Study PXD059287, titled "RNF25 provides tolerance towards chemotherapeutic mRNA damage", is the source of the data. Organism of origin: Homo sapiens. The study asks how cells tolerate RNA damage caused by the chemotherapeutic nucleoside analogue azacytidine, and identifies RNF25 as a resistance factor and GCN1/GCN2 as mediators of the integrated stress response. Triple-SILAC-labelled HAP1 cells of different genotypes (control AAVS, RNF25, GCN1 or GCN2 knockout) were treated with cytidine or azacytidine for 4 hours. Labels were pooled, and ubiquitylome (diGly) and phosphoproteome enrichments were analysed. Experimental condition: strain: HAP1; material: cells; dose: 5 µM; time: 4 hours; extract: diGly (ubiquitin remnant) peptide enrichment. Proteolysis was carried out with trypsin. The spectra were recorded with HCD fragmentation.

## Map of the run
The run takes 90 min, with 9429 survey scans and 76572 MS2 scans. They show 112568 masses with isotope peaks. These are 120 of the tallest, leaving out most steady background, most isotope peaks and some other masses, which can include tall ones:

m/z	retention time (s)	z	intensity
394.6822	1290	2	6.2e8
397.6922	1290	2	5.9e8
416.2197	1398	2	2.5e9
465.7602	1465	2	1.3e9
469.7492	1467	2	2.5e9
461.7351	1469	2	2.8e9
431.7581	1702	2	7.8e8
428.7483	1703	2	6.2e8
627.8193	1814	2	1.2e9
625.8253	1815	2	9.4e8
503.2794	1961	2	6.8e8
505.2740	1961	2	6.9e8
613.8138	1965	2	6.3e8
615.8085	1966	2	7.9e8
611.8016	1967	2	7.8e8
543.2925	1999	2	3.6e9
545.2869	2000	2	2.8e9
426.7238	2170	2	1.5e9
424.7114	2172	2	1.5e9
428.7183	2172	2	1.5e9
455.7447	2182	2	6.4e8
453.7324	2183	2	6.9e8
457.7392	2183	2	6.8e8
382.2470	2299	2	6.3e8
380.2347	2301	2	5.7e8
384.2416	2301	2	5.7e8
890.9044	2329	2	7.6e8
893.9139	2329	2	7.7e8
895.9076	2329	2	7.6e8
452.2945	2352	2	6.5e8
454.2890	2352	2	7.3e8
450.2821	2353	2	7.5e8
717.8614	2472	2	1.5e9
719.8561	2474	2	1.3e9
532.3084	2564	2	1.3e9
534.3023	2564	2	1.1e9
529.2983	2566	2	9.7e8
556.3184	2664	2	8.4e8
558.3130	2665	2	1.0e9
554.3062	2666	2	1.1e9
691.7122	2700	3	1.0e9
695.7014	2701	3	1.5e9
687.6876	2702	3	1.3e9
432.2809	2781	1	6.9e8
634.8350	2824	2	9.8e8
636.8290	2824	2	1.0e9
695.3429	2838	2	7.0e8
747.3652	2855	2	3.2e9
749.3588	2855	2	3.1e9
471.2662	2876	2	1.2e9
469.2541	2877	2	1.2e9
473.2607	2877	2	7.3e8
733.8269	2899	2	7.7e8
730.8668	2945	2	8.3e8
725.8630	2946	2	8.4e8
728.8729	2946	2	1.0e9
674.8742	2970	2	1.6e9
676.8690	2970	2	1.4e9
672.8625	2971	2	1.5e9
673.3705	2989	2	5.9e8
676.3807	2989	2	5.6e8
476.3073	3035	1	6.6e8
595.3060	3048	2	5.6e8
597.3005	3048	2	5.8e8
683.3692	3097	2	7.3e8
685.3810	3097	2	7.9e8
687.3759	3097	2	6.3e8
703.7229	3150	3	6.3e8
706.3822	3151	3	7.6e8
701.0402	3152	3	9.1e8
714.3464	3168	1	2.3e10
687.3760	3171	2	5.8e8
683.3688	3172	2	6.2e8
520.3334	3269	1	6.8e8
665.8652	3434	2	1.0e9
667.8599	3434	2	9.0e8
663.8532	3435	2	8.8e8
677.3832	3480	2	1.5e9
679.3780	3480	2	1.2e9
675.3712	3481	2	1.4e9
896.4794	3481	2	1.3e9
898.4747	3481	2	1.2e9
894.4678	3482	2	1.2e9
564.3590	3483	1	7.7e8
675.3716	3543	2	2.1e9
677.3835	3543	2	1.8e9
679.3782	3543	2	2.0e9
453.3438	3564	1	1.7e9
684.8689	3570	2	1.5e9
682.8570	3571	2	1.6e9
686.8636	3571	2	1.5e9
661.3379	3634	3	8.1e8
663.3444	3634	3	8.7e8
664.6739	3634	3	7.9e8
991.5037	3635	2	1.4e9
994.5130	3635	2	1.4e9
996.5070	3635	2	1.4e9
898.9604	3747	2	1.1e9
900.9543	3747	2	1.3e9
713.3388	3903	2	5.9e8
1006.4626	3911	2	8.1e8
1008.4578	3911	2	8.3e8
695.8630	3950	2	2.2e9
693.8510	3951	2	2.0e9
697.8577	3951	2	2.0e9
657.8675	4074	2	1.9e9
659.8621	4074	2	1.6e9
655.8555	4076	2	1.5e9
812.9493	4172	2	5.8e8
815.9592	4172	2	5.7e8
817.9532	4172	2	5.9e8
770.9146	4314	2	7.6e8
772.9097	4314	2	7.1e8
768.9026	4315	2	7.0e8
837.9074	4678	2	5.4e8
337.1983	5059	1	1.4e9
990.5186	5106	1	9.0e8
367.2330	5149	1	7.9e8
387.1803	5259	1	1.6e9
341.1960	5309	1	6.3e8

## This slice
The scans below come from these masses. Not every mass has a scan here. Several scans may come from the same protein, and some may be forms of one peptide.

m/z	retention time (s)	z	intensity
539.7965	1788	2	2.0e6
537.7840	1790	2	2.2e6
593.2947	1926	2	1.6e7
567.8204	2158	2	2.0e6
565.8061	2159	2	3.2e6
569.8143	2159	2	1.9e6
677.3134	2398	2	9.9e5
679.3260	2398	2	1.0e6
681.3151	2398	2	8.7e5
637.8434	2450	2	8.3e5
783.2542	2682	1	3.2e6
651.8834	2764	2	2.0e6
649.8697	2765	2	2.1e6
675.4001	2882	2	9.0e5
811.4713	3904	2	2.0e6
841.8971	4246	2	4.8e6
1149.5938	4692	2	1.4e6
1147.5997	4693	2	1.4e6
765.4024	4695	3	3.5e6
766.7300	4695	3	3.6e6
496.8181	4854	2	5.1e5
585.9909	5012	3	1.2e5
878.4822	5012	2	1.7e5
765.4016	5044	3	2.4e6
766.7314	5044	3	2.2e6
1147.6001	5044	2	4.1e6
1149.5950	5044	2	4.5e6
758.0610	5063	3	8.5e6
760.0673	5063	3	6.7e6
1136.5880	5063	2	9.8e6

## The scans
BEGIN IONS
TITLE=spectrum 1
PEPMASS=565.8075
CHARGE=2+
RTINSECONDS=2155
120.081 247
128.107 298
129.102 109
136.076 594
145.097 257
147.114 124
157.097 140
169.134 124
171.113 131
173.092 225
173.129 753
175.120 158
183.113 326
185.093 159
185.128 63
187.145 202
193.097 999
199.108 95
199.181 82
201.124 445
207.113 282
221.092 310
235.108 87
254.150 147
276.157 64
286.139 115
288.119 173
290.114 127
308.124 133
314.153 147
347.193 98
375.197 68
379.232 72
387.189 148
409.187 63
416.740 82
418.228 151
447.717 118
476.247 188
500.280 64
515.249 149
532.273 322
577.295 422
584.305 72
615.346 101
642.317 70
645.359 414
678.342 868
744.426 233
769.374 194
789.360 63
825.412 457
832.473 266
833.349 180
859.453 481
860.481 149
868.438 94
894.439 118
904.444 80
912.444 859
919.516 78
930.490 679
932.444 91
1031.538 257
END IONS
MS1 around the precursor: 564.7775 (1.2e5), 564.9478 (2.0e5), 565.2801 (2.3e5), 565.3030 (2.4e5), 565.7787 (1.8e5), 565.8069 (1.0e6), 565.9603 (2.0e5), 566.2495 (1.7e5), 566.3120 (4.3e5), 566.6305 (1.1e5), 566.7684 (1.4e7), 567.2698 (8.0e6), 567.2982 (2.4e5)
Ranking:
#1 VTADVINAAEK [99%]
Source protein: D-3-phosphoglycerate dehydrogenase (PHGDH, O43175)
Identified fragments: y1-H2O at 129.102 | y1 at 147.114 | a2 at 173.129 | b2-H2O at 183.113 | b2 at 201.124 | b3-H2O at 254.150 | y2 at 276.157 | internal ADV at 286.139 | internal TAD at 288.119 | y3 at 347.193 | b4 at 387.189 | y4 at 418.228 | y5-NH3 at 515.249 | y5 at 532.273 | y6 at 645.359 | y7 at 744.426 | y8 at 859.453 | y9 at 930.490 | y10 at 1031.538
Likely interfering peptide: GYSFTTTAER (2+), giving y1 at 175.120 | b2 at 221.092 | b3 at 308.124 | y3 at 375.197 | y4 at 476.247 | y5 at 577.295 | y6 at 678.342 | y7 at 825.412 | y8 at 912.444

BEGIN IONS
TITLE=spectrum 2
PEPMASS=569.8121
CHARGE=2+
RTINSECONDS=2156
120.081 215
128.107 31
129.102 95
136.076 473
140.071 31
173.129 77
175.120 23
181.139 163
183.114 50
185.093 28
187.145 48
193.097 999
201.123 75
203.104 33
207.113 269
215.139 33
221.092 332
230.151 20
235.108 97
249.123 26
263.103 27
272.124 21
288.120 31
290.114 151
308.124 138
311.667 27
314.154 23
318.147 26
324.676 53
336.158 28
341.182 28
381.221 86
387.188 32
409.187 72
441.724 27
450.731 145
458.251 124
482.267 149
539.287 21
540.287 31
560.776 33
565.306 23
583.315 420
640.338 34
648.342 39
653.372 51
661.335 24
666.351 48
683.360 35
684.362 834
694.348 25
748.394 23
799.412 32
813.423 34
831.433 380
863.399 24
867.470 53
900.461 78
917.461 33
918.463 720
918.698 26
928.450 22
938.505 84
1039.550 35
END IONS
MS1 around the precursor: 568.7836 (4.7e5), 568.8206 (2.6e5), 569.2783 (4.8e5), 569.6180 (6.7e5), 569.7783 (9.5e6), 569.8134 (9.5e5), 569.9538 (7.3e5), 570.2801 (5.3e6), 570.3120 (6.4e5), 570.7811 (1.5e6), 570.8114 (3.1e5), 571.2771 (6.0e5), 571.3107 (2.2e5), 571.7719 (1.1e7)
Against scan 1, the neutral mass is about 8.01 Da heavier. Recurring here: scan 1's b2 and b4. Shifted by that mass: that scan's y5 to 540.287, y6 to 653.372, y8 to 867.470, y9 to 938.505, y10 to 1039.550.
Ranking:
#1 VTADVINAAEK(+8.01) [70%]
Source protein: D-3-phosphoglycerate dehydrogenase (PHGDH, O43175), if the peptide is right
Identified fragments: a2 at 173.129 | b2-H2O at 183.114 | b2 at 201.123 | b4 at 387.188 | y5 at 540.287 | y6 at 653.372 | y8 at 867.470 | y9 at 938.505 | y10 at 1039.550

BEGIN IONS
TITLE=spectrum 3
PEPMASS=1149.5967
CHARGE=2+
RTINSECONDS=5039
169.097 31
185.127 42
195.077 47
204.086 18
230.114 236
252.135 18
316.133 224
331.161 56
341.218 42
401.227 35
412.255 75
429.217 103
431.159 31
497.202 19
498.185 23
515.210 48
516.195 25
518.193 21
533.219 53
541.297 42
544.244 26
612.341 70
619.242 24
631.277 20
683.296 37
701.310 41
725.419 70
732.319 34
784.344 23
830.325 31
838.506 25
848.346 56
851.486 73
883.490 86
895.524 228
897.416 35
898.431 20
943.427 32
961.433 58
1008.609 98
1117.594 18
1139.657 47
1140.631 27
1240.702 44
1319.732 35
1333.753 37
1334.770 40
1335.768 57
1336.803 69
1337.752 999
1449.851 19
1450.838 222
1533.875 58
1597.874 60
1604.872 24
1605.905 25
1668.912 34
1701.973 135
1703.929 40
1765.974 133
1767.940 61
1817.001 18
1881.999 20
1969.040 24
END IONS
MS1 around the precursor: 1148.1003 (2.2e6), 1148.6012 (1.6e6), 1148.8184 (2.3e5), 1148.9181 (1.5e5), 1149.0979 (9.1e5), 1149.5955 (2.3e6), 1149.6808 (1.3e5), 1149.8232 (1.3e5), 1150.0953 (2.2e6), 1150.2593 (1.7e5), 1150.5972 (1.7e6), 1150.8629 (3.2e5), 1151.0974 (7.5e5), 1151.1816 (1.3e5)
Ranking:
#1 TQTSDPAM(+15.99)LPTMIGLLAEAGVR(+10.01) [99%]
Source protein: D-3-phosphoglycerate dehydrogenase (PHGDH, O43175)
Identified fragments: internal PA at 169.097 | y1 at 185.127 | b2 at 230.114 | internal PAM(+15.99) at 316.133 | b3 at 331.161 | y3 at 341.218 | y4 at 412.255 | internal PAM(+15.99)L at 429.217 | internal DPAM(+15.99) at 431.159 | b5-H2O at 515.210 | b5-NH3 at 516.195 | b5 at 533.219 | y5 at 541.297 | y6 at 612.341 | b7-H2O at 683.296 | b7 at 701.310 | y7 at 725.419 | b8-CH4SO at 784.344 | y8 at 838.506 | b8 at 848.346 | y17-CH4SO^2 at 851.486 | y17^2 at 883.490 | y9 at 895.524 | b9-H2O at 943.427 | b9 at 961.433 | y10 at 1008.609 | precursor-CH4SO^2 at 1117.594 | y11 at 1139.657 | y12 at 1240.702 | y13-H2O at 1319.732 | y13 at 1337.752 | y14 at 1450.838 | y15-CH4SO at 1533.875 | y15 at 1597.874 | y16 at 1668.912 | y17-CH4SO at 1701.973 | y17 at 1765.974 | y18-CH4SO at 1817.001

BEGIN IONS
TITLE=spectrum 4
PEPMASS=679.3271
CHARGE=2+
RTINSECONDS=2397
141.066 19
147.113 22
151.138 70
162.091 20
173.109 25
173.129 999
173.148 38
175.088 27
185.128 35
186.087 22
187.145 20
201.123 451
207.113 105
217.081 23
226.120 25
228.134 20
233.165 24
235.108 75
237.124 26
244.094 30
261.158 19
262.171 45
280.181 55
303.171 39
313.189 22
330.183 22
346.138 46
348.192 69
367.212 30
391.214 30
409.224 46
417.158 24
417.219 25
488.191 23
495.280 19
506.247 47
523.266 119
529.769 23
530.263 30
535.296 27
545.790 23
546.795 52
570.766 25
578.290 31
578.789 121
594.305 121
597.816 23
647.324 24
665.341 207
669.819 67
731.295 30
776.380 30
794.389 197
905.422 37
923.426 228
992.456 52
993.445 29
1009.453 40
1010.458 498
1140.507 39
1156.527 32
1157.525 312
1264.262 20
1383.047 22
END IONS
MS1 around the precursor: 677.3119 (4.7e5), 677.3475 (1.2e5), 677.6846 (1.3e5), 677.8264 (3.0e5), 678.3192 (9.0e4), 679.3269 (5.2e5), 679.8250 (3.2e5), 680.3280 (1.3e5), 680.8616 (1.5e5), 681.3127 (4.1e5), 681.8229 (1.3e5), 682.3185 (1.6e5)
Ranking:
#1 SLFSEEAANEEK(+4.03) [99%]
Source protein: Steroid receptor RNA activator 1 (SRA1, Q9HD15)
Identified fragments: y1 at 151.138 | a2 at 173.129 | internal AN at 186.087 | b2 at 201.123 | internal FS-CO at 207.113 | internal SE at 217.081 | internal LF-CO at 233.165 | internal FS at 235.108 | internal NE at 244.094 | internal LF at 261.158 | y2-H2O at 262.171 | y2 at 280.181 | b3-H2O at 330.183 | b3 at 348.192 | y3-H2O at 391.214 | y3 at 409.224 | y4 at 523.266 | y5 at 594.305 | y6 at 665.341 | y7-H2O at 776.380 | y7 at 794.389 | y8-H2O at 905.422 | y8 at 923.426 | y9-H2O at 992.456 | y9 at 1010.458 | y10-NH3 at 1140.507 | y10 at 1157.525

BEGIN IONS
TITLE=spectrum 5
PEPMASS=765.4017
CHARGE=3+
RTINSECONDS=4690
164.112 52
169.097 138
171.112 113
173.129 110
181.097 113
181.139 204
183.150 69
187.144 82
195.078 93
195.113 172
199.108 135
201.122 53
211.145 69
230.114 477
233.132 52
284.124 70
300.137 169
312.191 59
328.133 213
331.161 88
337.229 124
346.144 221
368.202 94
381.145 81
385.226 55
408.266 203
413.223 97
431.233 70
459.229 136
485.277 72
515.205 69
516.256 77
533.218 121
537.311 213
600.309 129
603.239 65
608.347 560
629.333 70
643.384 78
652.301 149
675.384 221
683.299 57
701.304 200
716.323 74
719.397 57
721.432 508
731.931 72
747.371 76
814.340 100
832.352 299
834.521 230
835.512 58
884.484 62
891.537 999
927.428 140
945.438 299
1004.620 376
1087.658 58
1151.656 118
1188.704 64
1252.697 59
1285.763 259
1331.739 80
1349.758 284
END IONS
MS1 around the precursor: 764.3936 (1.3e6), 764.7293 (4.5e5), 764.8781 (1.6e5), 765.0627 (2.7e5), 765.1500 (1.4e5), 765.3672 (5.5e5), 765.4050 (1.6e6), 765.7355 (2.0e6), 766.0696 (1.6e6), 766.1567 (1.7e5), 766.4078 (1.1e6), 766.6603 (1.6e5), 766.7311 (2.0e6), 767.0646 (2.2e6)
Compared with scan 3, the neutral mass is about 4.00 Da lighter. Shared peaks include scan 3's b2, b3, b5 and b7. Shifted by that mass: scan 3's y3 to 337.229, y4 to 408.266, y5 to 537.311, y6 to 608.347, y7 to 721.432.
Ranking:
#1 TQTSDPAMLPTM(+15.99)IGLLAEAGVR(+6.02) [99%]
Source protein: D-3-phosphoglycerate dehydrogenase (PHGDH, O43175)
Identified fragments: y1-NH3 at 164.112 | internal PA at 169.097 | internal IG at 171.112 | internal PT-H2O at 181.097 | y1 at 181.139 | internal LP-CO at 183.150 | internal PT at 199.108 | internal LP at 211.145 | b2 at 230.114 | internal DPA at 284.124 | internal PAM at 300.137 | internal LPT at 312.191 | internal PTM(+15.99)-H2O at 328.133 | b3 at 331.161 | y3 at 337.229 | internal PTM(+15.99) at 346.144 | y4 at 408.266 | internal PAML at 413.223 | internal M(+15.99)IGL at 431.233 | internal LPTM(+15.99) at 459.229 | b5-H2O at 515.205 | b5 at 533.218 | y5 at 537.311 | y6 at 608.347 | internal PTM(+15.99)IGL at 629.333 | y13-CH4SO^2 at 643.384 | y13^2 at 675.384 | b7-H2O at 683.299 | b7 at 701.304 | y7 at 721.432 | y14^2 at 731.931 | b8-H2O at 814.340 | b8 at 832.352 | y8 at 834.521 | y9 at 891.537 | b9-H2O at 927.428 | b9 at 945.438 | y10 at 1004.620 | y11-CH4SO at 1087.658 | y11 at 1151.656 | y12-CH4SO at 1188.704 | y12 at 1252.697 | y13-CH4SO at 1285.763 | y13-H2O at 1331.739 | y13 at 1349.758

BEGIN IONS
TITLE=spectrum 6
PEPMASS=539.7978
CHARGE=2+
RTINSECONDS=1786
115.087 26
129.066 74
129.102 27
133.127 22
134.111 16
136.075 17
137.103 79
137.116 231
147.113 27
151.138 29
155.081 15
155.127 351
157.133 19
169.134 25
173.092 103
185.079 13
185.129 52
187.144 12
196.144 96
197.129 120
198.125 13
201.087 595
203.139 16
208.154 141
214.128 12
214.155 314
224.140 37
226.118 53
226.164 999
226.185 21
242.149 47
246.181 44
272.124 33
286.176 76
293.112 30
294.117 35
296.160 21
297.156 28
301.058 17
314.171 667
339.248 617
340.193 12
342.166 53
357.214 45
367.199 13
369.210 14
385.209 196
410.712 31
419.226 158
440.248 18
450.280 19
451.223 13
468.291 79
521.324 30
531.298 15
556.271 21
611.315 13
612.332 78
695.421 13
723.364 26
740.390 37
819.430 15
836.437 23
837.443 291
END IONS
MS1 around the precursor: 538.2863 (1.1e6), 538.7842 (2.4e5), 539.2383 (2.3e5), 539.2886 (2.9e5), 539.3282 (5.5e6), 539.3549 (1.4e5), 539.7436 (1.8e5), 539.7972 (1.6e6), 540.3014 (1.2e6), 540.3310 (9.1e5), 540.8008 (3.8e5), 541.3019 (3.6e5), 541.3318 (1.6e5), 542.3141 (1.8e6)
Ranking:
#1 QIPQATASMK(+4.03) [99%]
Source protein: D-3-phosphoglycerate dehydrogenase (PHGDH, O43175)
Identified fragments: y1-H2O at 133.127 | y1-NH3 at 134.111 | y1 at 151.138 | a2 at 214.155 | b2-H2O at 224.140 | b2 at 242.149 | y3 at 369.210 | y8-NH3^2 at 410.712 | y8^2 at 419.226 | y4 at 440.248 | y6 at 612.332 | y7-NH3 at 723.364 | y7 at 740.390 | y8-H2O at 819.430 | y8 at 837.443

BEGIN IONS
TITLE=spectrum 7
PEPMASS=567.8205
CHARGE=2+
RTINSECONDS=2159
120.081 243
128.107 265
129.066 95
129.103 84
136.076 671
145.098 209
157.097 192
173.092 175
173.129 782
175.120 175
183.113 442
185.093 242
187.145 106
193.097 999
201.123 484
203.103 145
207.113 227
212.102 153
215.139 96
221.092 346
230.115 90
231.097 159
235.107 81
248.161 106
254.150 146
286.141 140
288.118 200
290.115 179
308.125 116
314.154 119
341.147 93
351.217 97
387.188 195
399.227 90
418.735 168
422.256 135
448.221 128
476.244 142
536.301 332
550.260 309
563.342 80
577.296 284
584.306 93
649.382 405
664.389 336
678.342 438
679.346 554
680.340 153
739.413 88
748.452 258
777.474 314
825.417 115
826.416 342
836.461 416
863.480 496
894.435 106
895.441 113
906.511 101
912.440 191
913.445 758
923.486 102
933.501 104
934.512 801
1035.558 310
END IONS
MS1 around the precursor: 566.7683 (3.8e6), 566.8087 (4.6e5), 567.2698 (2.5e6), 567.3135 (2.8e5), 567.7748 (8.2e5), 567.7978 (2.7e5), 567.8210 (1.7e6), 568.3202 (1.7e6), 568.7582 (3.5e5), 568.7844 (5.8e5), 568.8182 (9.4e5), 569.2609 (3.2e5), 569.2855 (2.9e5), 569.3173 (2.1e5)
Against scan 1, the neutral mass is about 4.03 Da heavier. Shared peaks include that scan's b2 and b4. Shifted by that mass: scan 1's y3 to 351.217, y4 to 422.256, y5 to 536.301, y6 to 649.382, y7 to 748.452.
Ranking:
#1 VTADVINAAEK(+4.03) [99%]
Source protein: D-3-phosphoglycerate dehydrogenase (PHGDH, O43175)
Identified fragments: a2 at 173.129 | b2-H2O at 183.113 | b2 at 201.123 | b3-H2O at 254.150 | internal ADV at 286.141 | internal TAD at 288.118 | y3 at 351.217 | b4 at 387.188 | internal ADVI at 399.227 | y4 at 422.256 | y5 at 536.301 | y6 at 649.382 | y7 at 748.452 | y8 at 863.480 | y9 at 934.512 | y10 at 1035.558

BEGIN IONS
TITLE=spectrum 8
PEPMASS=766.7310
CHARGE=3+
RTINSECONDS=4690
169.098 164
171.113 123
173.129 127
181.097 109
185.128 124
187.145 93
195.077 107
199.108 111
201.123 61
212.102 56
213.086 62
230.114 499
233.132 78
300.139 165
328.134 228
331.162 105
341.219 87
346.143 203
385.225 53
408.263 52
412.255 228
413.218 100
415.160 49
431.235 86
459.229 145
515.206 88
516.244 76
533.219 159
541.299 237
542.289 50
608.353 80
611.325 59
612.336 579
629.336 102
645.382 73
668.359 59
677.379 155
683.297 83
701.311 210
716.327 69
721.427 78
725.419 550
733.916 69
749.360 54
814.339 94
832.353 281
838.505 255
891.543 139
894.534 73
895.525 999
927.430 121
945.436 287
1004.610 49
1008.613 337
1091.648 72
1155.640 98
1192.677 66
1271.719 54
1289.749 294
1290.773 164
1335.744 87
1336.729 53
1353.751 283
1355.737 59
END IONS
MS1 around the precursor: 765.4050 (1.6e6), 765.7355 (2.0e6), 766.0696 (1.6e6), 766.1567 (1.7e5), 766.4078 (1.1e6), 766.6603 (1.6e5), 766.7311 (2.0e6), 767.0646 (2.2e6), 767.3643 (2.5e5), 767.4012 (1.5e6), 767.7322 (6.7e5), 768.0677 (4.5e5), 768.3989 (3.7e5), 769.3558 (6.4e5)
The same neutral mass as scan 3, at another charge, but 6 min earlier. A modification may sit on another residue here, which would move the fragments between the two sites. The peaks in common include scan 3's y3, y4, y5, y6, y7, y8, y9 and y10.
Ranking:
#1 TQTSDPAMLPTM(+15.99)IGLLAEAGVR(+10.01) [99%]
Source protein: D-3-phosphoglycerate dehydrogenase (PHGDH, O43175)
Identified fragments: internal PA at 169.098 | y3^2 at 171.113 | internal PT-H2O at 181.097 | y1 at 185.128 | internal PT at 199.108 | b2-H2O at 212.102 | b2-NH3 at 213.086 | b2 at 230.114 | internal PAM at 300.139 | internal PTM(+15.99)-H2O at 328.134 | b3 at 331.162 | y3 at 341.219 | internal PTM(+15.99) at 346.143 | y4 at 412.255 | internal M(+15.99)IGL at 431.235 | internal LPTM(+15.99) at 459.229 | b5-H2O at 515.206 | b5 at 533.219 | y5 at 541.299 | internal PAMLPT at 611.325 | y6 at 612.336 | internal PTM(+15.99)IGL at 629.336 | y13-CH4SO^2 at 645.382 | y13^2 at 677.379 | b7-H2O at 683.297 | b7 at 701.311 | y7 at 725.419 | y14^2 at 733.916 | b8-H2O at 814.339 | b8 at 832.353 | y8 at 838.505 | y9 at 895.525 | b9-H2O at 927.430 | b9 at 945.436 | y10 at 1008.613 | y11-CH4SO at 1091.648 | y11 at 1155.640 | y13-CH4SO at 1289.749 | y13-H2O at 1335.744 | y13-NH3 at 1336.729 | y13 at 1353.751

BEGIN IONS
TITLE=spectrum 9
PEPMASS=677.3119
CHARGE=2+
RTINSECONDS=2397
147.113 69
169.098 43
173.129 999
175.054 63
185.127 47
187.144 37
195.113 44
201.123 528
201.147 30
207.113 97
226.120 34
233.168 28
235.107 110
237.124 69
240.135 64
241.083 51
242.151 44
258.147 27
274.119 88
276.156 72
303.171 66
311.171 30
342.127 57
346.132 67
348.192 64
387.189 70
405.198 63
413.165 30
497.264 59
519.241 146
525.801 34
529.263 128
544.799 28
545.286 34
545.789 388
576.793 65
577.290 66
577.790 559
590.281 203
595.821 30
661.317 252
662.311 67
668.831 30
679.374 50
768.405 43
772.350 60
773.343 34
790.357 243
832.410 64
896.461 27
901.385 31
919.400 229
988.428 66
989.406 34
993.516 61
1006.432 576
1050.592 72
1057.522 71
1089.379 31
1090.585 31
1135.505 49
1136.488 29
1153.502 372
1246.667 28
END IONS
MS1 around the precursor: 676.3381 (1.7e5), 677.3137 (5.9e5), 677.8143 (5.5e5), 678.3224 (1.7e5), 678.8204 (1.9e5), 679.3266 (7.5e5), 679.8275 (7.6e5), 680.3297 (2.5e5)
Relative to scan 4, the neutral mass is about 4.03 Da lighter. Recurring here: that scan's b2 and b3. Shifted by that mass: that scan's y1 to 147.113, y2 to 276.156, y3 to 405.198, y4 to 519.241, y5 to 590.281.
Ranking:
#1 SLFSEEAANEEK [99%]
Source protein: Steroid receptor RNA activator 1 (SRA1, Q9HD15)
Identified fragments: y1 at 147.113 | a2 at 173.129 | b2 at 201.123 | internal FS-CO at 207.113 | internal FS at 235.107 | y2-H2O at 258.147 | y2 at 276.156 | b3 at 348.192 | y3-H2O at 387.189 | y3 at 405.198 | y4 at 519.241 | y5 at 590.281 | y6 at 661.317 | y7-H2O at 772.350 | y7 at 790.357 | y8-H2O at 901.385 | y8 at 919.400 | y9-H2O at 988.428 | y9-NH3 at 989.406 | y9 at 1006.432 | y10 at 1153.502

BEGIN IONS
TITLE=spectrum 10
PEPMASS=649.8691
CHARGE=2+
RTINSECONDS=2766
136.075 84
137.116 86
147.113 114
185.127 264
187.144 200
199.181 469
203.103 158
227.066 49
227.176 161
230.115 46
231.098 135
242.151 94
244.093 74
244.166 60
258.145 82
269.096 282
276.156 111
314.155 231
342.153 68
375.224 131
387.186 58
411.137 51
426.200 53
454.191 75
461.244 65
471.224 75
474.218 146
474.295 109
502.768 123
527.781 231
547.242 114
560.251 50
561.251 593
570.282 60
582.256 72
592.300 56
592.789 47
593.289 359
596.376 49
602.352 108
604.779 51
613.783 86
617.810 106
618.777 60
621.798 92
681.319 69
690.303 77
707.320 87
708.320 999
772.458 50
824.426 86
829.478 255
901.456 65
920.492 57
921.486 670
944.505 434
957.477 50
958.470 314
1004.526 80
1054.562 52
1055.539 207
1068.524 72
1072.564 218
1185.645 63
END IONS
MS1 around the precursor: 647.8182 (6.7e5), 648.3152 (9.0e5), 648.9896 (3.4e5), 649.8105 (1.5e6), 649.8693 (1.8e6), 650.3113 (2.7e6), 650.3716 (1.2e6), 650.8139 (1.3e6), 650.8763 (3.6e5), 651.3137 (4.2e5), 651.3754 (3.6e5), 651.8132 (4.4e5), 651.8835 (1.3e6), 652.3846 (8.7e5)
Ranking:
#1 ILQDGGLQVVEK [99%]
Source protein: D-3-phosphoglycerate dehydrogenase (PHGDH, O43175)
Identified fragments: y1 at 147.113 | a2 at 199.181 | b2 at 227.176 | y2-H2O at 258.145 | y2 at 276.156 | y3 at 375.224 | y4 at 474.295 | y10-H2O^2 at 527.781 | y5 at 602.352 | y7 at 772.458 | y8 at 829.478 | y9 at 944.505 | y10-H2O at 1054.562 | y10-NH3 at 1055.539 | y10 at 1072.564 | y11 at 1185.645

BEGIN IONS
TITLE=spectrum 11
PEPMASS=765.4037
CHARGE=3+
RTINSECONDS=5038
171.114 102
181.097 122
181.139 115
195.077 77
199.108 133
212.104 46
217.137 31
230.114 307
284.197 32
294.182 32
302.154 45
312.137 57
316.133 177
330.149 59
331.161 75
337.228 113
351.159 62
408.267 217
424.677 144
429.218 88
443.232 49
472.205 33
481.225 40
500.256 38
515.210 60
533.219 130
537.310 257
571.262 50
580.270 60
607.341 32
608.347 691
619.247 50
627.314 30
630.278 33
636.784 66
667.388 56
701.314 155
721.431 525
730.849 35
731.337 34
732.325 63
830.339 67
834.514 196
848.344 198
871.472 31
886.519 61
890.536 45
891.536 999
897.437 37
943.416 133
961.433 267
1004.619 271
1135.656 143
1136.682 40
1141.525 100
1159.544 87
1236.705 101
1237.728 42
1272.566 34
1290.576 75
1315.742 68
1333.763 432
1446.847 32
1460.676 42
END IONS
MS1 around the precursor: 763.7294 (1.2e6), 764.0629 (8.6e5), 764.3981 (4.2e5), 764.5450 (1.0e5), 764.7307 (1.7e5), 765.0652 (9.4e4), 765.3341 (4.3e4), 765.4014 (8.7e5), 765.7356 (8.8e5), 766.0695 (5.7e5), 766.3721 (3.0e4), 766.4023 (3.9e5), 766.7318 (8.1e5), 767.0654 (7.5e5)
The same precursor as scan 5, but 6 min later. A modification may sit on another residue here, which would move the fragments between the two sites. Shared peaks include scan 5's y3, y4, y5, y6, y7, y8, y9 and y10.
Ranking:
#1 TQTSDPAM(+15.99)LPTMIGLLAEAGVR(+6.02) [99%]
Source protein: D-3-phosphoglycerate dehydrogenase (PHGDH, O43175)
Identified fragments: internal IG at 171.114 | internal PT-H2O at 181.097 | y1 at 181.139 | internal PT at 199.108 | b2-H2O at 212.104 | b2 at 230.114 | internal IGL at 284.197 | internal MIG at 302.154 | internal PTM-H2O at 312.137 | internal PAM(+15.99) at 316.133 | internal PTM at 330.149 | b3 at 331.161 | y3 at 337.228 | y4 at 408.267 | internal PAM(+15.99)L at 429.218 | internal LPTM at 443.232 | internal PTMIG at 500.256 | b5-H2O at 515.210 | b5 at 533.219 | y5 at 537.310 | y6 at 608.347 | internal PAM(+15.99)LPT at 627.314 | b6 at 630.278 | y13^2 at 667.388 | b7 at 701.314 | y7 at 721.431 | b8-H2O at 830.339 | y8 at 834.514 | b8 at 848.344 | y9 at 891.536 | b9-CH4SO at 897.437 | b9-H2O at 943.416 | b9 at 961.433 | y10 at 1004.619 | y11 at 1135.656 | b11-H2O at 1141.525 | b11 at 1159.544 | y12 at 1236.705 | b12-H2O at 1272.566 | b12 at 1290.576 | y13-H2O at 1315.742 | y13 at 1333.763 | y14 at 1446.847 | b14 at 1460.676

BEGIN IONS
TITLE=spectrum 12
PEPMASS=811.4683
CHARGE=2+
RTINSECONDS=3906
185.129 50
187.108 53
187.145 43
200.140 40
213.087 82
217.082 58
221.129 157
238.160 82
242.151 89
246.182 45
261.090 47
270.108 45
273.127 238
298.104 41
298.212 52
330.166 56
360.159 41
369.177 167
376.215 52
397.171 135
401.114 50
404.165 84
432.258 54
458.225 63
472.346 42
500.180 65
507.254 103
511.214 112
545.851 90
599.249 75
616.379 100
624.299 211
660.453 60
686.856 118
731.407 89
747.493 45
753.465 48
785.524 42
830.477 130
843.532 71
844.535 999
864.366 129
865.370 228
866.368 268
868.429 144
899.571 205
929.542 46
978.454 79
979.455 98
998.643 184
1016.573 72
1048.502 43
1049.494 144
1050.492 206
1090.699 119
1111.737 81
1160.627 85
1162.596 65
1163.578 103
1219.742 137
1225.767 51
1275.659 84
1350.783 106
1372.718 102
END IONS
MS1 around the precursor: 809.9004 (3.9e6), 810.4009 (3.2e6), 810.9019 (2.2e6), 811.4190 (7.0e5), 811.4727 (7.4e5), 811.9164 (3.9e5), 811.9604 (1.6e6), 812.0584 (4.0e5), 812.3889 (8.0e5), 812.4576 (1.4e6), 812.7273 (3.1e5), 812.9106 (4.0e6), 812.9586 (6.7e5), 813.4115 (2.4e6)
Ranking:
#1 (-17.03)-QADVNLVNAK(+114.04)LLVK [98%]
Source protein: D-3-phosphoglycerate dehydrogenase (PHGDH, O43175)
Identified fragments: y2 at 246.182 | a3 at 270.108 | b3 at 298.104 | a4 at 369.177 | b4 at 397.171 | y4 at 472.346 | b5 at 511.214 | b6 at 624.299 | y6 at 785.524 | y7 at 899.571 | y8 at 998.643 | y9 at 1111.737 | y10 at 1225.767

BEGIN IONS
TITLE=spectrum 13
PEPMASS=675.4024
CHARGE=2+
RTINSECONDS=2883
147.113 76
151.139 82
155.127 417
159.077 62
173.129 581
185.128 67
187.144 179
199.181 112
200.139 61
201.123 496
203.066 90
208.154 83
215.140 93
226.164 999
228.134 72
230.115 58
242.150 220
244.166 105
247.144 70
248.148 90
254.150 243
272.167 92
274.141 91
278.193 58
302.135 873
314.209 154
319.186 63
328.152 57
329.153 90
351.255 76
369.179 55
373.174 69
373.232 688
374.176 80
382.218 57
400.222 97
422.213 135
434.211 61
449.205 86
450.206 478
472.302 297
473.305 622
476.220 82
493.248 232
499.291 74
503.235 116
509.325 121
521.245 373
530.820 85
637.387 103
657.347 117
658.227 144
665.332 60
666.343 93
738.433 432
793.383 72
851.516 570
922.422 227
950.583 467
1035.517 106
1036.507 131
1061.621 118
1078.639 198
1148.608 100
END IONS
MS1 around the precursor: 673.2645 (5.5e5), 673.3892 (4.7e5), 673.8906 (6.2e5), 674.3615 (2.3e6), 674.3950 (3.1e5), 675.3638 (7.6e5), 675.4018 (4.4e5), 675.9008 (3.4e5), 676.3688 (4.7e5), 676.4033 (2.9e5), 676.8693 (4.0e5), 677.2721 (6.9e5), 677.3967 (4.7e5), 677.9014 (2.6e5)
Ranking:
#1 GTIQVITQGTSLK(+4.03) [99%]
Source protein: D-3-phosphoglycerate dehydrogenase (PHGDH, O43175)
Identified fragments: y1 at 151.139 | b2 at 159.077 | a3 at 244.166 | b3-H2O at 254.150 | internal VIT at 314.209 | y3 at 351.255 | b4 at 400.222 | b5 at 499.291 | y5 at 509.325 | y10-H2O^2 at 530.820 | y6 at 637.387 | y7 at 738.433 | y8 at 851.516 | y9 at 950.583 | y10-NH3 at 1061.621 | y10 at 1078.639

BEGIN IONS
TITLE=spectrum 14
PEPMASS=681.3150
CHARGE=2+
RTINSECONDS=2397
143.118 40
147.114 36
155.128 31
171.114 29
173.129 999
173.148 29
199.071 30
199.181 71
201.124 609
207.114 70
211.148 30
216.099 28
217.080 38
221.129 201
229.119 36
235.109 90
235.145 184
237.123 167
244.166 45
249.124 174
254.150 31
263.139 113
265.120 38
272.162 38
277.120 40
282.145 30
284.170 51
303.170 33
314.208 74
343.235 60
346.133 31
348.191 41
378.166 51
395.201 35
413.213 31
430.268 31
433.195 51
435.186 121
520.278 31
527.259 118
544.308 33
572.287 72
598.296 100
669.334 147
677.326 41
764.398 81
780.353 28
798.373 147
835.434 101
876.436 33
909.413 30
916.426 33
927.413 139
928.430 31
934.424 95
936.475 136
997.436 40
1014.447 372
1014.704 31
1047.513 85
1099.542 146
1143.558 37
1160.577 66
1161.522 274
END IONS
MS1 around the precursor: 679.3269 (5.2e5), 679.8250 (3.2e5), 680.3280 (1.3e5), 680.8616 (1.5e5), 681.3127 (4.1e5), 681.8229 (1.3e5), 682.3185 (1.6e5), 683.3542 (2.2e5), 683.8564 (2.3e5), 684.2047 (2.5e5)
Compared with scan 9, this peptide measures about 8.01 Da heavier. Shared peaks include scan 9's b2 and b3. Moved by the same mass: scan 9's y2 to 284.170, y3 to 413.213, y4 to 527.259, y5 to 598.296, y6 to 669.334.
Ranking:
#1 SLFSEEAANEEK(+8.01) [90%]
Source protein: Steroid receptor RNA activator 1 (SRA1, Q9HD15)
Identified fragments: y1 at 155.128 | a2 at 173.129 | internal SE-H2O at 199.071 | b2 at 201.124 | internal FS-CO at 207.114 | internal SE at 217.080 | internal FS at 235.109 | y2 at 284.170 | b3 at 348.191 | y3-H2O at 395.201 | y3 at 413.213 | y4 at 527.259 | y5 at 598.296 | y6 at 669.334 | y7-H2O at 780.353 | y7 at 798.373 | y8-H2O at 909.413 | y8 at 927.413 | y9-NH3 at 997.436 | y9 at 1014.447 | y10 at 1161.522

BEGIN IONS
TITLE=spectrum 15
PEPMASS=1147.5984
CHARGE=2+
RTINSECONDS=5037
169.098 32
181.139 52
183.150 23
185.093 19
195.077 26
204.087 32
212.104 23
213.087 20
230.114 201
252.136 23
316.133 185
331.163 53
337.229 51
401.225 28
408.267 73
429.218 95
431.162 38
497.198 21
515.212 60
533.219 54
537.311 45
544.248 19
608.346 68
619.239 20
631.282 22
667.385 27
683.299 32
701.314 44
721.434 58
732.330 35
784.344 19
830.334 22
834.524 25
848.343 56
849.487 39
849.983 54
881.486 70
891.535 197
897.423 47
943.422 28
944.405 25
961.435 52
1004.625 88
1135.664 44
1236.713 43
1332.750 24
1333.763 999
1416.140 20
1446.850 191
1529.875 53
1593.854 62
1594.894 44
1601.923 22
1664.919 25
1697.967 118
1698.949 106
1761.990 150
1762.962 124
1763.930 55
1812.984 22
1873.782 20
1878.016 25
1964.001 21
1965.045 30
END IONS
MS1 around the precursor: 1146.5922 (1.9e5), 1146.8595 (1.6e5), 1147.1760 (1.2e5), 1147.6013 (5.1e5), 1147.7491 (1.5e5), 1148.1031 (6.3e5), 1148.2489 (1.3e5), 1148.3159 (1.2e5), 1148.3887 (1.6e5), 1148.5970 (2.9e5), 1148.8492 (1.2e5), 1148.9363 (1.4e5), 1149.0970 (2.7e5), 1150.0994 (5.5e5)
The same neutral mass as scan 5, in a different charge state, but 6 min later. A modification may sit on another residue here, which would move the fragments between the two sites. Recurring here: that scan's y3, y4, y5, y6, y7, y8, y9 and y10.
Ranking:
#1 TQTSDPAM(+15.99)LPTMIGLLAEAGVR(+6.02) [99%]
Source protein: D-3-phosphoglycerate dehydrogenase (PHGDH, O43175)
Identified fragments: internal PA at 169.098 | y1 at 181.139 | b2-H2O at 212.104 | b2-NH3 at 213.087 | b2 at 230.114 | internal PAM(+15.99) at 316.133 | b3 at 331.163 | y3 at 337.229 | y4 at 408.267 | internal PAM(+15.99)L at 429.218 | internal DPAM(+15.99) at 431.162 | b5-H2O at 515.212 | b5 at 533.219 | y5 at 537.311 | y6 at 608.346 | y13^2 at 667.385 | b7-H2O at 683.299 | b7 at 701.314 | y7 at 721.434 | b8-CH4SO at 784.344 | b8-H2O at 830.334 | y8 at 834.524 | b8 at 848.343 | y17-CH4SO^2 at 849.487 | y17-CH4SO^2 isotope at 849.983 | y17^2 at 881.486 | y9 at 891.535 | b9-H2O at 943.422 | b9-NH3 at 944.405 | b9 at 961.435 | y10 at 1004.625 | y11 at 1135.664 | y12 at 1236.713 | y13 at 1333.763 | y14 at 1446.850 | y16 at 1664.919 | y17-CH4SO at 1697.967 | y17 at 1761.990 | y19 at 1964.001

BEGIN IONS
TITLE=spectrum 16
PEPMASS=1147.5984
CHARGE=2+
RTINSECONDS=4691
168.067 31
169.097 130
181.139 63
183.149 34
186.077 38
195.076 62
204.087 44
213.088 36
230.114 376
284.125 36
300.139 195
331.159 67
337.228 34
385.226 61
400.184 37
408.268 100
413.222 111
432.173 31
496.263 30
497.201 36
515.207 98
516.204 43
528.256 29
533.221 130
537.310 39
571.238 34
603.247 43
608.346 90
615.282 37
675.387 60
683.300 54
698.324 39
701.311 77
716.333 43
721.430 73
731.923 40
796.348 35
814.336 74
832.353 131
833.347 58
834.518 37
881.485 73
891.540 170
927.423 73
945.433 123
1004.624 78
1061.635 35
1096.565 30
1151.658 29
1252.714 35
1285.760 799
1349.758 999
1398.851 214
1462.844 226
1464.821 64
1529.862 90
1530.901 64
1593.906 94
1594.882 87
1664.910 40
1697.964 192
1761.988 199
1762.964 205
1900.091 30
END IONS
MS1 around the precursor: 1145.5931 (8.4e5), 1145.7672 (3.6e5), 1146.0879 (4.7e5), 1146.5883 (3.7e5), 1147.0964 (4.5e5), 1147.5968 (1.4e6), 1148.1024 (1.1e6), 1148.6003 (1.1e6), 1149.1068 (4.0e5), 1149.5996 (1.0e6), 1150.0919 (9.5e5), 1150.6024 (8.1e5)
The same precursor as scan 15, but 6 min earlier. A modification may sit on another residue here, which would move the fragments between the two sites. The peaks in common include scan 15's y6, y7, y8, y9, y10, y16, y17 and y17^2.
Ranking:
#1 TQTSDPAMLPTM(+15.99)IGLLAEAGVR(+6.02) [99%]
Source protein: D-3-phosphoglycerate dehydrogenase (PHGDH, O43175)
Identified fragments: internal PA at 169.097 | y1 at 181.139 | b2-NH3 at 213.088 | b2 at 230.114 | internal DPA at 284.125 | internal PAM at 300.139 | b3 at 331.159 | y3 at 337.228 | b4-H2O at 400.184 | y4 at 408.268 | internal PAML at 413.222 | internal QTSD at 432.173 | b5-H2O at 515.207 | b5 at 533.221 | y5 at 537.310 | y6 at 608.346 | y13^2 at 675.387 | b7-H2O at 683.300 | b7 at 701.311 | y7 at 721.430 | y14^2 at 731.923 | b8-H2O at 814.336 | b8 at 832.353 | y8 at 834.518 | y17^2 at 881.485 | y9 at 891.540 | b9-H2O at 927.423 | b9 at 945.433 | y10 at 1004.624 | y11 at 1151.658 | y12 at 1252.714 | y13-CH4SO at 1285.760 | y13 at 1349.758 | y14-CH4SO at 1398.851 | y14 at 1462.844 | y15 at 1593.906 | y16 at 1664.910 | y17 at 1761.988

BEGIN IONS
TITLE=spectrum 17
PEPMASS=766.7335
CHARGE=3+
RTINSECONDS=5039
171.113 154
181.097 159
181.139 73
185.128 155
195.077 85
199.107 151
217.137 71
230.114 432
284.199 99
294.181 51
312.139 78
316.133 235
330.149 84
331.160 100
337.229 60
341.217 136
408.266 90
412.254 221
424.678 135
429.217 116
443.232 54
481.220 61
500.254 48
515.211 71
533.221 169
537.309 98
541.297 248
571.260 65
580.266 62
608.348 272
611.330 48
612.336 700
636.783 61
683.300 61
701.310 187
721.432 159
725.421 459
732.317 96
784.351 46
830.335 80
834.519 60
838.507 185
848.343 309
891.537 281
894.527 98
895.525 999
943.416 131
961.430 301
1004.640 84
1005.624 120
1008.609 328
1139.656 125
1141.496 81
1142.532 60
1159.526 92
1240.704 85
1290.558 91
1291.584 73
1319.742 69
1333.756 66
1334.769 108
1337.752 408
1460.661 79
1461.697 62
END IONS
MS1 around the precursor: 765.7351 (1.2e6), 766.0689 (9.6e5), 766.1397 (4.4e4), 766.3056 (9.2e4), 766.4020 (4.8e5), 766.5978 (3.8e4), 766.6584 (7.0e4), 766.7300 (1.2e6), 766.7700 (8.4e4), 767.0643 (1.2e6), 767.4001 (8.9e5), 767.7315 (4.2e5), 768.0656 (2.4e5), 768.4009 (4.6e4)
Same neutral mass as scan 3, at another charge and at about the same time. The peaks in common include that scan's y6, y7, y8, y9, y10, y11, y12 and y13.
Ranking:
#1 TQTSDPAM(+15.99)LPTMIGLLAEAGVR(+10.01) [99%]
Source protein: D-3-phosphoglycerate dehydrogenase (PHGDH, O43175)
Identified fragments: y3^2 at 171.113 | internal PT-H2O at 181.097 | y1 at 185.128 | internal PT at 199.107 | b2 at 230.114 | y2 at 284.199 | internal PTM-H2O at 312.139 | internal PAM(+15.99) at 316.133 | internal PTM at 330.149 | b3 at 331.160 | y3 at 341.217 | y4 at 412.254 | internal PAM(+15.99)L at 429.217 | internal LPTM at 443.232 | internal PTMIG at 500.254 | b5-H2O at 515.211 | b5 at 533.221 | y5 at 541.297 | y6 at 612.336 | b7-H2O at 683.300 | b7 at 701.310 | y7 at 725.421 | b8-CH4SO at 784.351 | b8-H2O at 830.335 | y8 at 838.507 | b8 at 848.343 | y9 at 895.525 | b9-H2O at 943.416 | b9 at 961.430 | y10 at 1008.609 | y11 at 1139.656 | b11 at 1159.526 | y12 at 1240.704 | b12 at 1290.558 | y13-H2O at 1319.742 | y13 at 1337.752 | b14 at 1460.661

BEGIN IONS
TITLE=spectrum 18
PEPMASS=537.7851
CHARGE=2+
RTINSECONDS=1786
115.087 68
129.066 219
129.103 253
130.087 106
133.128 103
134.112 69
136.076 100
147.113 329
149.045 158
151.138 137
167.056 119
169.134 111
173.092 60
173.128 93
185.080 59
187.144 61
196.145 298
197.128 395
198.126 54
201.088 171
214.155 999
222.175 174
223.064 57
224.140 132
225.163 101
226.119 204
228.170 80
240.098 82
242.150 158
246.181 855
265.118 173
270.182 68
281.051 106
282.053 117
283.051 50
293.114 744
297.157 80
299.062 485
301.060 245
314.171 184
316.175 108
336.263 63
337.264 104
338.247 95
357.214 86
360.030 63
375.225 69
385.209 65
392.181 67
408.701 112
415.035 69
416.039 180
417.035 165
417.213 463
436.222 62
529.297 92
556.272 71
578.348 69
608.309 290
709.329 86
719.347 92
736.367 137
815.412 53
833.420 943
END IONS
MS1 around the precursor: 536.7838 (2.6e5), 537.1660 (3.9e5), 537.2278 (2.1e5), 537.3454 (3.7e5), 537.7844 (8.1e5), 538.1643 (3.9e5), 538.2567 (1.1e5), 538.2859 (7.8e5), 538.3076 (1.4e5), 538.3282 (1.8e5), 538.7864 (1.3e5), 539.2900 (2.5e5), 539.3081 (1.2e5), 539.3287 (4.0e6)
Against scan 6, the neutral mass is about 4.03 Da lighter. The peaks in common include that scan's b2. Moved by the same mass: scan 6's y1 to 147.113, y4 to 436.222, y6 to 608.309, y7 to 736.367, y8 to 833.420.
Ranking:
#1 QIPQATASMK [99%]
Source protein: D-3-phosphoglycerate dehydrogenase (PHGDH, O43175)
Identified fragments: y1-H2O at 129.103 | y1-NH3 at 130.087 | y1 at 147.113 | a2 at 214.155 | b2-H2O at 224.140 | b2 at 242.150 | internal PQA at 297.157 | y8-NH3^2 at 408.701 | y8^2 at 417.213 | y4 at 436.222 | internal PQATAS at 556.272 | y6 at 608.309 | y7-NH3 at 719.347 | y7 at 736.367 | y8-H2O at 815.412 | y8 at 833.420

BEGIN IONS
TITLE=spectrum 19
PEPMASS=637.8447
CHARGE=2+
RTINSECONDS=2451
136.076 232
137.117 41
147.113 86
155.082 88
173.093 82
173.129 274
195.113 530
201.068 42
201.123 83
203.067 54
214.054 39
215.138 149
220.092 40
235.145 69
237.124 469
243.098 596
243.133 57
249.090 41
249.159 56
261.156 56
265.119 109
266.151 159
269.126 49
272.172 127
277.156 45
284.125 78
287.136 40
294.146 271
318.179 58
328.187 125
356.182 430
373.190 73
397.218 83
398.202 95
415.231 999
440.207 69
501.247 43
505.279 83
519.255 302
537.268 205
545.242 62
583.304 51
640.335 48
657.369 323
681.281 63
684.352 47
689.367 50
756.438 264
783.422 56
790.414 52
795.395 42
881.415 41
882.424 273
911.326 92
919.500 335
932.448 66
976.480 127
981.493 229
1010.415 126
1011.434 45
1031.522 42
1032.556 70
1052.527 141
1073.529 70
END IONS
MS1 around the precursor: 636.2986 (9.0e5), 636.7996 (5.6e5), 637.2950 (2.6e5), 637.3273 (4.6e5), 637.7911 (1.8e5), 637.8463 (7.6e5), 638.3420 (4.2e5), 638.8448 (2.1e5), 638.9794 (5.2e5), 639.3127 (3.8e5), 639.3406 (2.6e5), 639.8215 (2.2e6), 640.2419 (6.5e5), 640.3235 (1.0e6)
Ranking:
#1 (+42.01)-AELYVK(+114.04)PGNK [99%]
Source protein: Steroid receptor RNA activator 1 (SRA1, Q9HD15)
Identified fragments: imm. Y at 136.076 | y1 at 147.113 | internal PG at 155.082 | internal EL-CO at 215.138 | b2 at 243.098 | internal EL at 243.133 | internal LY-CO at 249.159 | y2 at 261.156 | internal PGN at 269.126 | internal LY at 277.156 | y3 at 318.179 | a3 at 328.187 | b3 at 356.182 | y4-H2O at 397.218 | y4-NH3 at 398.202 | y4 at 415.231 | internal YVK(+114.04) at 505.279 | y5 at 657.369 | y6 at 756.438 | y7 at 919.500

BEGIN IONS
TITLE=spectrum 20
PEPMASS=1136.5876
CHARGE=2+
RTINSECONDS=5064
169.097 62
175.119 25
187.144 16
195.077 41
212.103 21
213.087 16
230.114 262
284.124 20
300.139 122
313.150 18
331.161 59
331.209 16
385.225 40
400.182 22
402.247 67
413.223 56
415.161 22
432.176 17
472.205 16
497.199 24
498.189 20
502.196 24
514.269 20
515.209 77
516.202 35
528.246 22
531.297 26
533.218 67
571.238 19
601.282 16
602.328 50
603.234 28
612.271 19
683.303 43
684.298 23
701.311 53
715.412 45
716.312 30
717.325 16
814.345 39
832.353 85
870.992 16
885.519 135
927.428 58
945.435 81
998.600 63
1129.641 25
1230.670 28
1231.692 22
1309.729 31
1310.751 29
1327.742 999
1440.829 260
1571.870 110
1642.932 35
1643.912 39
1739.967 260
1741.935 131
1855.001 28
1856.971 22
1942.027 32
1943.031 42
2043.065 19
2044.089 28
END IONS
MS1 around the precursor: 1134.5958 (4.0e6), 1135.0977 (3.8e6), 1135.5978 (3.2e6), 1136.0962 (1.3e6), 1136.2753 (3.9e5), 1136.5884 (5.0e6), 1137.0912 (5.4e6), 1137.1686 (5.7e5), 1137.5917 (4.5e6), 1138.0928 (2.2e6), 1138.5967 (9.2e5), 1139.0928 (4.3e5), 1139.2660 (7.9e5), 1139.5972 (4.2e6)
Compared with scan 15, this peptide measures about 22.02 Da lighter. The peaks in common include that scan's b2, b3, b5 and b7. Shifted by that mass: that scan's y17 to 1739.967.
Ranking:
#1 TQTSDPAMLPTMIGLLAEAGVR [99%]
Source protein: D-3-phosphoglycerate dehydrogenase (PHGDH, O43175)
Identified fragments: internal PA at 169.097 | y1 at 175.119 | b2-H2O at 212.103 | b2-NH3 at 213.087 | b2 at 230.114 | internal DPA at 284.124 | internal PAM at 300.139 | b3-H2O at 313.150 | b3 at 331.161 | y3 at 331.209 | y4-NH3 at 385.225 | b4-H2O at 400.182 | y4 at 402.247 | internal PAML at 413.223 | internal QTSD at 432.176 | y5-NH3 at 514.269 | b5-H2O at 515.209 | b5 at 533.218 | y6 at 602.328 | b6-H2O at 612.271 | b7-H2O at 683.303 | b7 at 701.311 | y7 at 715.412 | b8-H2O at 814.345 | b8 at 832.353 | y9 at 885.519 | b9-H2O at 927.428 | b9 at 945.435 | y10 at 998.600 | y11 at 1129.641 | y13-H2O at 1309.729 | y13 at 1327.742 | y14 at 1440.829 | y15 at 1571.870 | y17 at 1739.967 | y18 at 1855.001 | y19 at 1942.027 | y19 isotope at 1943.031 | y20 at 2043.065

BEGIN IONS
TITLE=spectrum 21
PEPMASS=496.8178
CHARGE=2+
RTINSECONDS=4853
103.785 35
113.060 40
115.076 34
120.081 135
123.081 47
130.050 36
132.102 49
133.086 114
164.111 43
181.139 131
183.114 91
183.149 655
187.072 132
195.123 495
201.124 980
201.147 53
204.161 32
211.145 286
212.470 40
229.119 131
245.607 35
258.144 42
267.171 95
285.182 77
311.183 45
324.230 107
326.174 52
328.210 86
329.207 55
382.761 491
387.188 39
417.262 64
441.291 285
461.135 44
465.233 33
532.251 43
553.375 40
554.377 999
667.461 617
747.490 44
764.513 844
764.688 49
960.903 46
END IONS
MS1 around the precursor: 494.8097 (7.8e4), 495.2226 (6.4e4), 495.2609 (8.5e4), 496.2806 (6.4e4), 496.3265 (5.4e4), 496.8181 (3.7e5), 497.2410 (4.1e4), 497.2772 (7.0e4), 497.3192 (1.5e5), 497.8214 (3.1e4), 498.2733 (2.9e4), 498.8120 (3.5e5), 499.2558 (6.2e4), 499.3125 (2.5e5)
Ranking:
#1 DLPLLLFR(+6.02) [99%]
Source protein: D-3-phosphoglycerate dehydrogenase (PHGDH, O43175)
Identified fragments: imm. F at 120.081 | y1-NH3 at 164.111 | y1 at 181.139 | internal LP-CO at 183.149 | a2 at 201.124 | internal LP at 211.145 | b2 at 229.119 | y2-NH3 at 311.183 | internal LPL at 324.230 | b3 at 326.174 | y2 at 328.210 | y6^2 at 382.761 | y3 at 441.291 | y4 at 554.377 | y5 at 667.461 | y6-NH3 at 747.490 | y6 at 764.513

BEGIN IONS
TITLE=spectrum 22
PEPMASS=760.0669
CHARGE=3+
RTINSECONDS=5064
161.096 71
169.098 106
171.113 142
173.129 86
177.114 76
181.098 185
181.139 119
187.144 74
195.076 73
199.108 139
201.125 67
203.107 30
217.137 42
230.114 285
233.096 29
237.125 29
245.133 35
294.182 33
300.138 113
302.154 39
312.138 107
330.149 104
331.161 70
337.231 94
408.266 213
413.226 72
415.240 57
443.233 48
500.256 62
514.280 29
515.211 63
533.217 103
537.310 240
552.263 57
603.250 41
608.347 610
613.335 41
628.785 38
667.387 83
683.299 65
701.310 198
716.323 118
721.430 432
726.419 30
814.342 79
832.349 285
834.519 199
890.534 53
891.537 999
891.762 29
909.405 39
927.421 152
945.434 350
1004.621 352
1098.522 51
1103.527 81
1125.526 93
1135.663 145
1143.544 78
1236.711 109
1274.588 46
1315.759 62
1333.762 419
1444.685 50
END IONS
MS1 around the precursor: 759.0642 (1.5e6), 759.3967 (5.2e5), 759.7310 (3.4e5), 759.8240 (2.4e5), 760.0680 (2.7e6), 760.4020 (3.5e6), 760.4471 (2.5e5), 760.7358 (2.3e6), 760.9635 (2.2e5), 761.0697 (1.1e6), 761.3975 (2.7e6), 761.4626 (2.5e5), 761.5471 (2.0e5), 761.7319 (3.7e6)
Relative to scan 20, the neutral mass is about 6.02 Da heavier. Shared peaks include scan 20's b2, b3, b5, b7, b8 and b9. Moved by the same mass: that scan's y1 to 181.139, y3 to 337.231, y4 to 408.266, y6 to 608.347, y7 to 721.430.
Ranking:
#1 TQTSDPAMLPTMIGLLAEAGVR(+6.02) [99%]
Source protein: D-3-phosphoglycerate dehydrogenase (PHGDH, O43175)
Identified fragments: internal PA at 169.098 | internal IG at 171.113 | internal PT-H2O at 181.098 | y1 at 181.139 | internal PT at 199.108 | internal ML-CO at 217.137 | b2 at 230.114 | internal TM at 233.096 | internal ML at 245.133 | internal PAM at 300.138 | internal MIG at 302.154 | internal PTM-H2O at 312.138 | internal PTM at 330.149 | b3 at 331.161 | y3 at 337.231 | y4 at 408.266 | internal MIGL at 415.240 | internal MLPT at 443.233 | internal PTMIG at 500.256 | b5-H2O at 515.211 | b5 at 533.217 | y5 at 537.310 | y6 at 608.347 | internal PTMIGL at 613.335 | y13^2 at 667.387 | b7-H2O at 683.299 | b7 at 701.310 | y7 at 721.430 | b8-H2O at 814.342 | b8 at 832.349 | y8 at 834.519 | y9 at 891.537 | b9-H2O at 927.421 | b9 at 945.434 | y10 at 1004.621 | b11-H2O at 1125.526 | y11 at 1135.663 | b11 at 1143.544 | y12 at 1236.711 | b12 at 1274.588 | y13-H2O at 1315.759 | y13 at 1333.762 | b14 at 1444.685

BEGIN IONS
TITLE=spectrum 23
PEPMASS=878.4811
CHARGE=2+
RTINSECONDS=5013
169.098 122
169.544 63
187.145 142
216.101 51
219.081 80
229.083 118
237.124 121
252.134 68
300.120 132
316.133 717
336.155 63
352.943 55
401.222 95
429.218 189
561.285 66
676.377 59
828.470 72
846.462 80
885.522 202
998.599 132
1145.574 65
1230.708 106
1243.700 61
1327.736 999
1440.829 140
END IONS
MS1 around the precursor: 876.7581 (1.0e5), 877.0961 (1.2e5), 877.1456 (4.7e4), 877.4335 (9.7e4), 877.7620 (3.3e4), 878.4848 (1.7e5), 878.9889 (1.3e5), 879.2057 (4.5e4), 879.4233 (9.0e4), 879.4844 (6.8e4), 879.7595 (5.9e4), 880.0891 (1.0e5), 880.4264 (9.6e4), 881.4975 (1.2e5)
Compared with scan 20, the neutral mass is about 516.21 Da lighter. The peaks in common include that scan's y9, y10, y13 and y14. Shifted by that mass: that scan's b8 to 316.133 (b3 here), b9 to 429.218 (b4 here).
Ranking:
#1 PAM(+15.99)LPTMIGLLAEAGVR [90%]
Source protein: D-3-phosphoglycerate dehydrogenase (PHGDH, O43175)
Identified fragments: b2 at 169.098 | internal AM(+15.99) at 219.081 | b3-CH4SO at 252.134 | b3 at 316.133 | a4 at 401.222 | b4 at 429.218 | y9 at 885.522 | y10 at 998.599 | y12 at 1230.708 | y13 at 1327.736 | y14 at 1440.829

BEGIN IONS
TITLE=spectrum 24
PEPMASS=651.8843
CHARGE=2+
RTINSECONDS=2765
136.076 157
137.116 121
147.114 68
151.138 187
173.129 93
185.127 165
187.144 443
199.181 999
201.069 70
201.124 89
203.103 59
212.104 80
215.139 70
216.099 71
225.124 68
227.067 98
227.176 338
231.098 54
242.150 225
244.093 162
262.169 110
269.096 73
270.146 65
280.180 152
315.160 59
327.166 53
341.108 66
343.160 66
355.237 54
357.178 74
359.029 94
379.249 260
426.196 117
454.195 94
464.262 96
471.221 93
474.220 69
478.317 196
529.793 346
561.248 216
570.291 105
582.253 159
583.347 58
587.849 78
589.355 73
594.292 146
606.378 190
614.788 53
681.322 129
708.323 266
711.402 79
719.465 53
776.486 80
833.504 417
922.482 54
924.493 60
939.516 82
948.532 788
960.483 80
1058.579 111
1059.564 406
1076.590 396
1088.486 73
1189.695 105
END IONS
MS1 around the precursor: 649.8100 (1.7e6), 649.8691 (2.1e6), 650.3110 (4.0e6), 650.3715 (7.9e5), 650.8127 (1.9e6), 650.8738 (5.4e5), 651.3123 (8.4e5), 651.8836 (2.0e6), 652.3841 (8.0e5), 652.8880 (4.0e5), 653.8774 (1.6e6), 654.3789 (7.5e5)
Against scan 10, the neutral mass is about 4.03 Da heavier. Shared peaks include that scan's b2. Shifted by that mass: scan 10's y1 to 151.138, y2 to 280.180, y3 to 379.249, y4 to 478.317, y5 to 606.378.
Ranking:
#1 ILQDGGLQVVEK(+4.03) [99%]
Source protein: D-3-phosphoglycerate dehydrogenase (PHGDH, O43175)
Identified fragments: y1 at 151.138 | a2 at 199.181 | internal QD-CO at 216.099 | b2 at 227.176 | internal LQ at 242.150 | internal QD at 244.093 | y2-H2O at 262.169 | y2 at 280.180 | internal DGGL at 343.160 | b3 at 355.237 | internal LQD at 357.178 | y3 at 379.249 | y4 at 478.317 | y10-H2O^2 at 529.793 | y5-NH3 at 589.355 | y5 at 606.378 | y6 at 719.465 | y7 at 776.486 | y8 at 833.504 | y9 at 948.532 | y10-H2O at 1058.579 | y10-NH3 at 1059.564 | y10 at 1076.590 | y11 at 1189.695

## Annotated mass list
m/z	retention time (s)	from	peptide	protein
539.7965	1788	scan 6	QIPQATASMK(+4.03)	PHGDH
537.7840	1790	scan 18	QIPQATASMK	PHGDH
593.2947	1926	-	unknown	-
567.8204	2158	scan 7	VTADVINAAEK(+4.03)	PHGDH
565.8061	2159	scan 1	VTADVINAAEK	PHGDH
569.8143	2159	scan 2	VTADVINAAEK(+8.01) (uncertain)	PHGDH, if the peptide is right
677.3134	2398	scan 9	SLFSEEAANEEK	SRA1
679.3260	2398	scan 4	SLFSEEAANEEK(+4.03)	SRA1
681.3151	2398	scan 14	SLFSEEAANEEK(+8.01)	SRA1
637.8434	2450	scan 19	(+42.01)-AELYVK(+114.04)PGNK	SRA1
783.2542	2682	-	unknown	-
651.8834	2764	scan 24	ILQDGGLQVVEK(+4.03)	PHGDH
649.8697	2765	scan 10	ILQDGGLQVVEK	PHGDH
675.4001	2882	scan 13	GTIQVITQGTSLK(+4.03)	PHGDH
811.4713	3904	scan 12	(-17.03)-QADVNLVNAK(+114.04)LLVK	PHGDH
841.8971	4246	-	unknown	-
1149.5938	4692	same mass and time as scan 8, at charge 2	TQTSDPAMLPTM(+15.99)IGLLAEAGVR(+10.01)	PHGDH
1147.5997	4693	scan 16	TQTSDPAMLPTM(+15.99)IGLLAEAGVR(+6.02)	PHGDH
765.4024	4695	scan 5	TQTSDPAMLPTM(+15.99)IGLLAEAGVR(+6.02)	PHGDH
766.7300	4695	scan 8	TQTSDPAMLPTM(+15.99)IGLLAEAGVR(+10.01)	PHGDH
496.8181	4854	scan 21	DLPLLLFR(+6.02)	PHGDH
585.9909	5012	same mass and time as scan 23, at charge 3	PAM(+15.99)LPTMIGLLAEAGVR	PHGDH
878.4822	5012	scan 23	PAM(+15.99)LPTMIGLLAEAGVR	PHGDH
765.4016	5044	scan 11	TQTSDPAM(+15.99)LPTMIGLLAEAGVR(+6.02)	PHGDH
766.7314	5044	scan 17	TQTSDPAM(+15.99)LPTMIGLLAEAGVR(+10.01)	PHGDH
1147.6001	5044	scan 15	TQTSDPAM(+15.99)LPTMIGLLAEAGVR(+6.02)	PHGDH
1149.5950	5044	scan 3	TQTSDPAM(+15.99)LPTMIGLLAEAGVR(+10.01)	PHGDH
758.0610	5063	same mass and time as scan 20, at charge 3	TQTSDPAMLPTMIGLLAEAGVR	PHGDH
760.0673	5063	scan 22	TQTSDPAMLPTMIGLLAEAGVR(+6.02)	PHGDH
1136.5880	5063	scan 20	TQTSDPAMLPTMIGLLAEAGVR	PHGDH

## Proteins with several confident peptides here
- Scans 1, 3, 5, 6, 7, 8, 10, 11, 12, 13, 15, 16, 17, 18, 20, 21, 22, 23 and 24: 8 peptides of D-3-phosphoglycerate dehydrogenase (PHGDH, O43175). These scans cover residues 22-33, 59-69, 120-129, 352-364, 385-398 and 462-491 of its 533 residues. Scan 2 may belong here too.
- Scans 4, 9, 14 and 19: 2 peptides of Steroid receptor RNA activator 1 (SRA1, Q9HD15). These scans cover residues 2-11 and 195-206 of its 224 residues.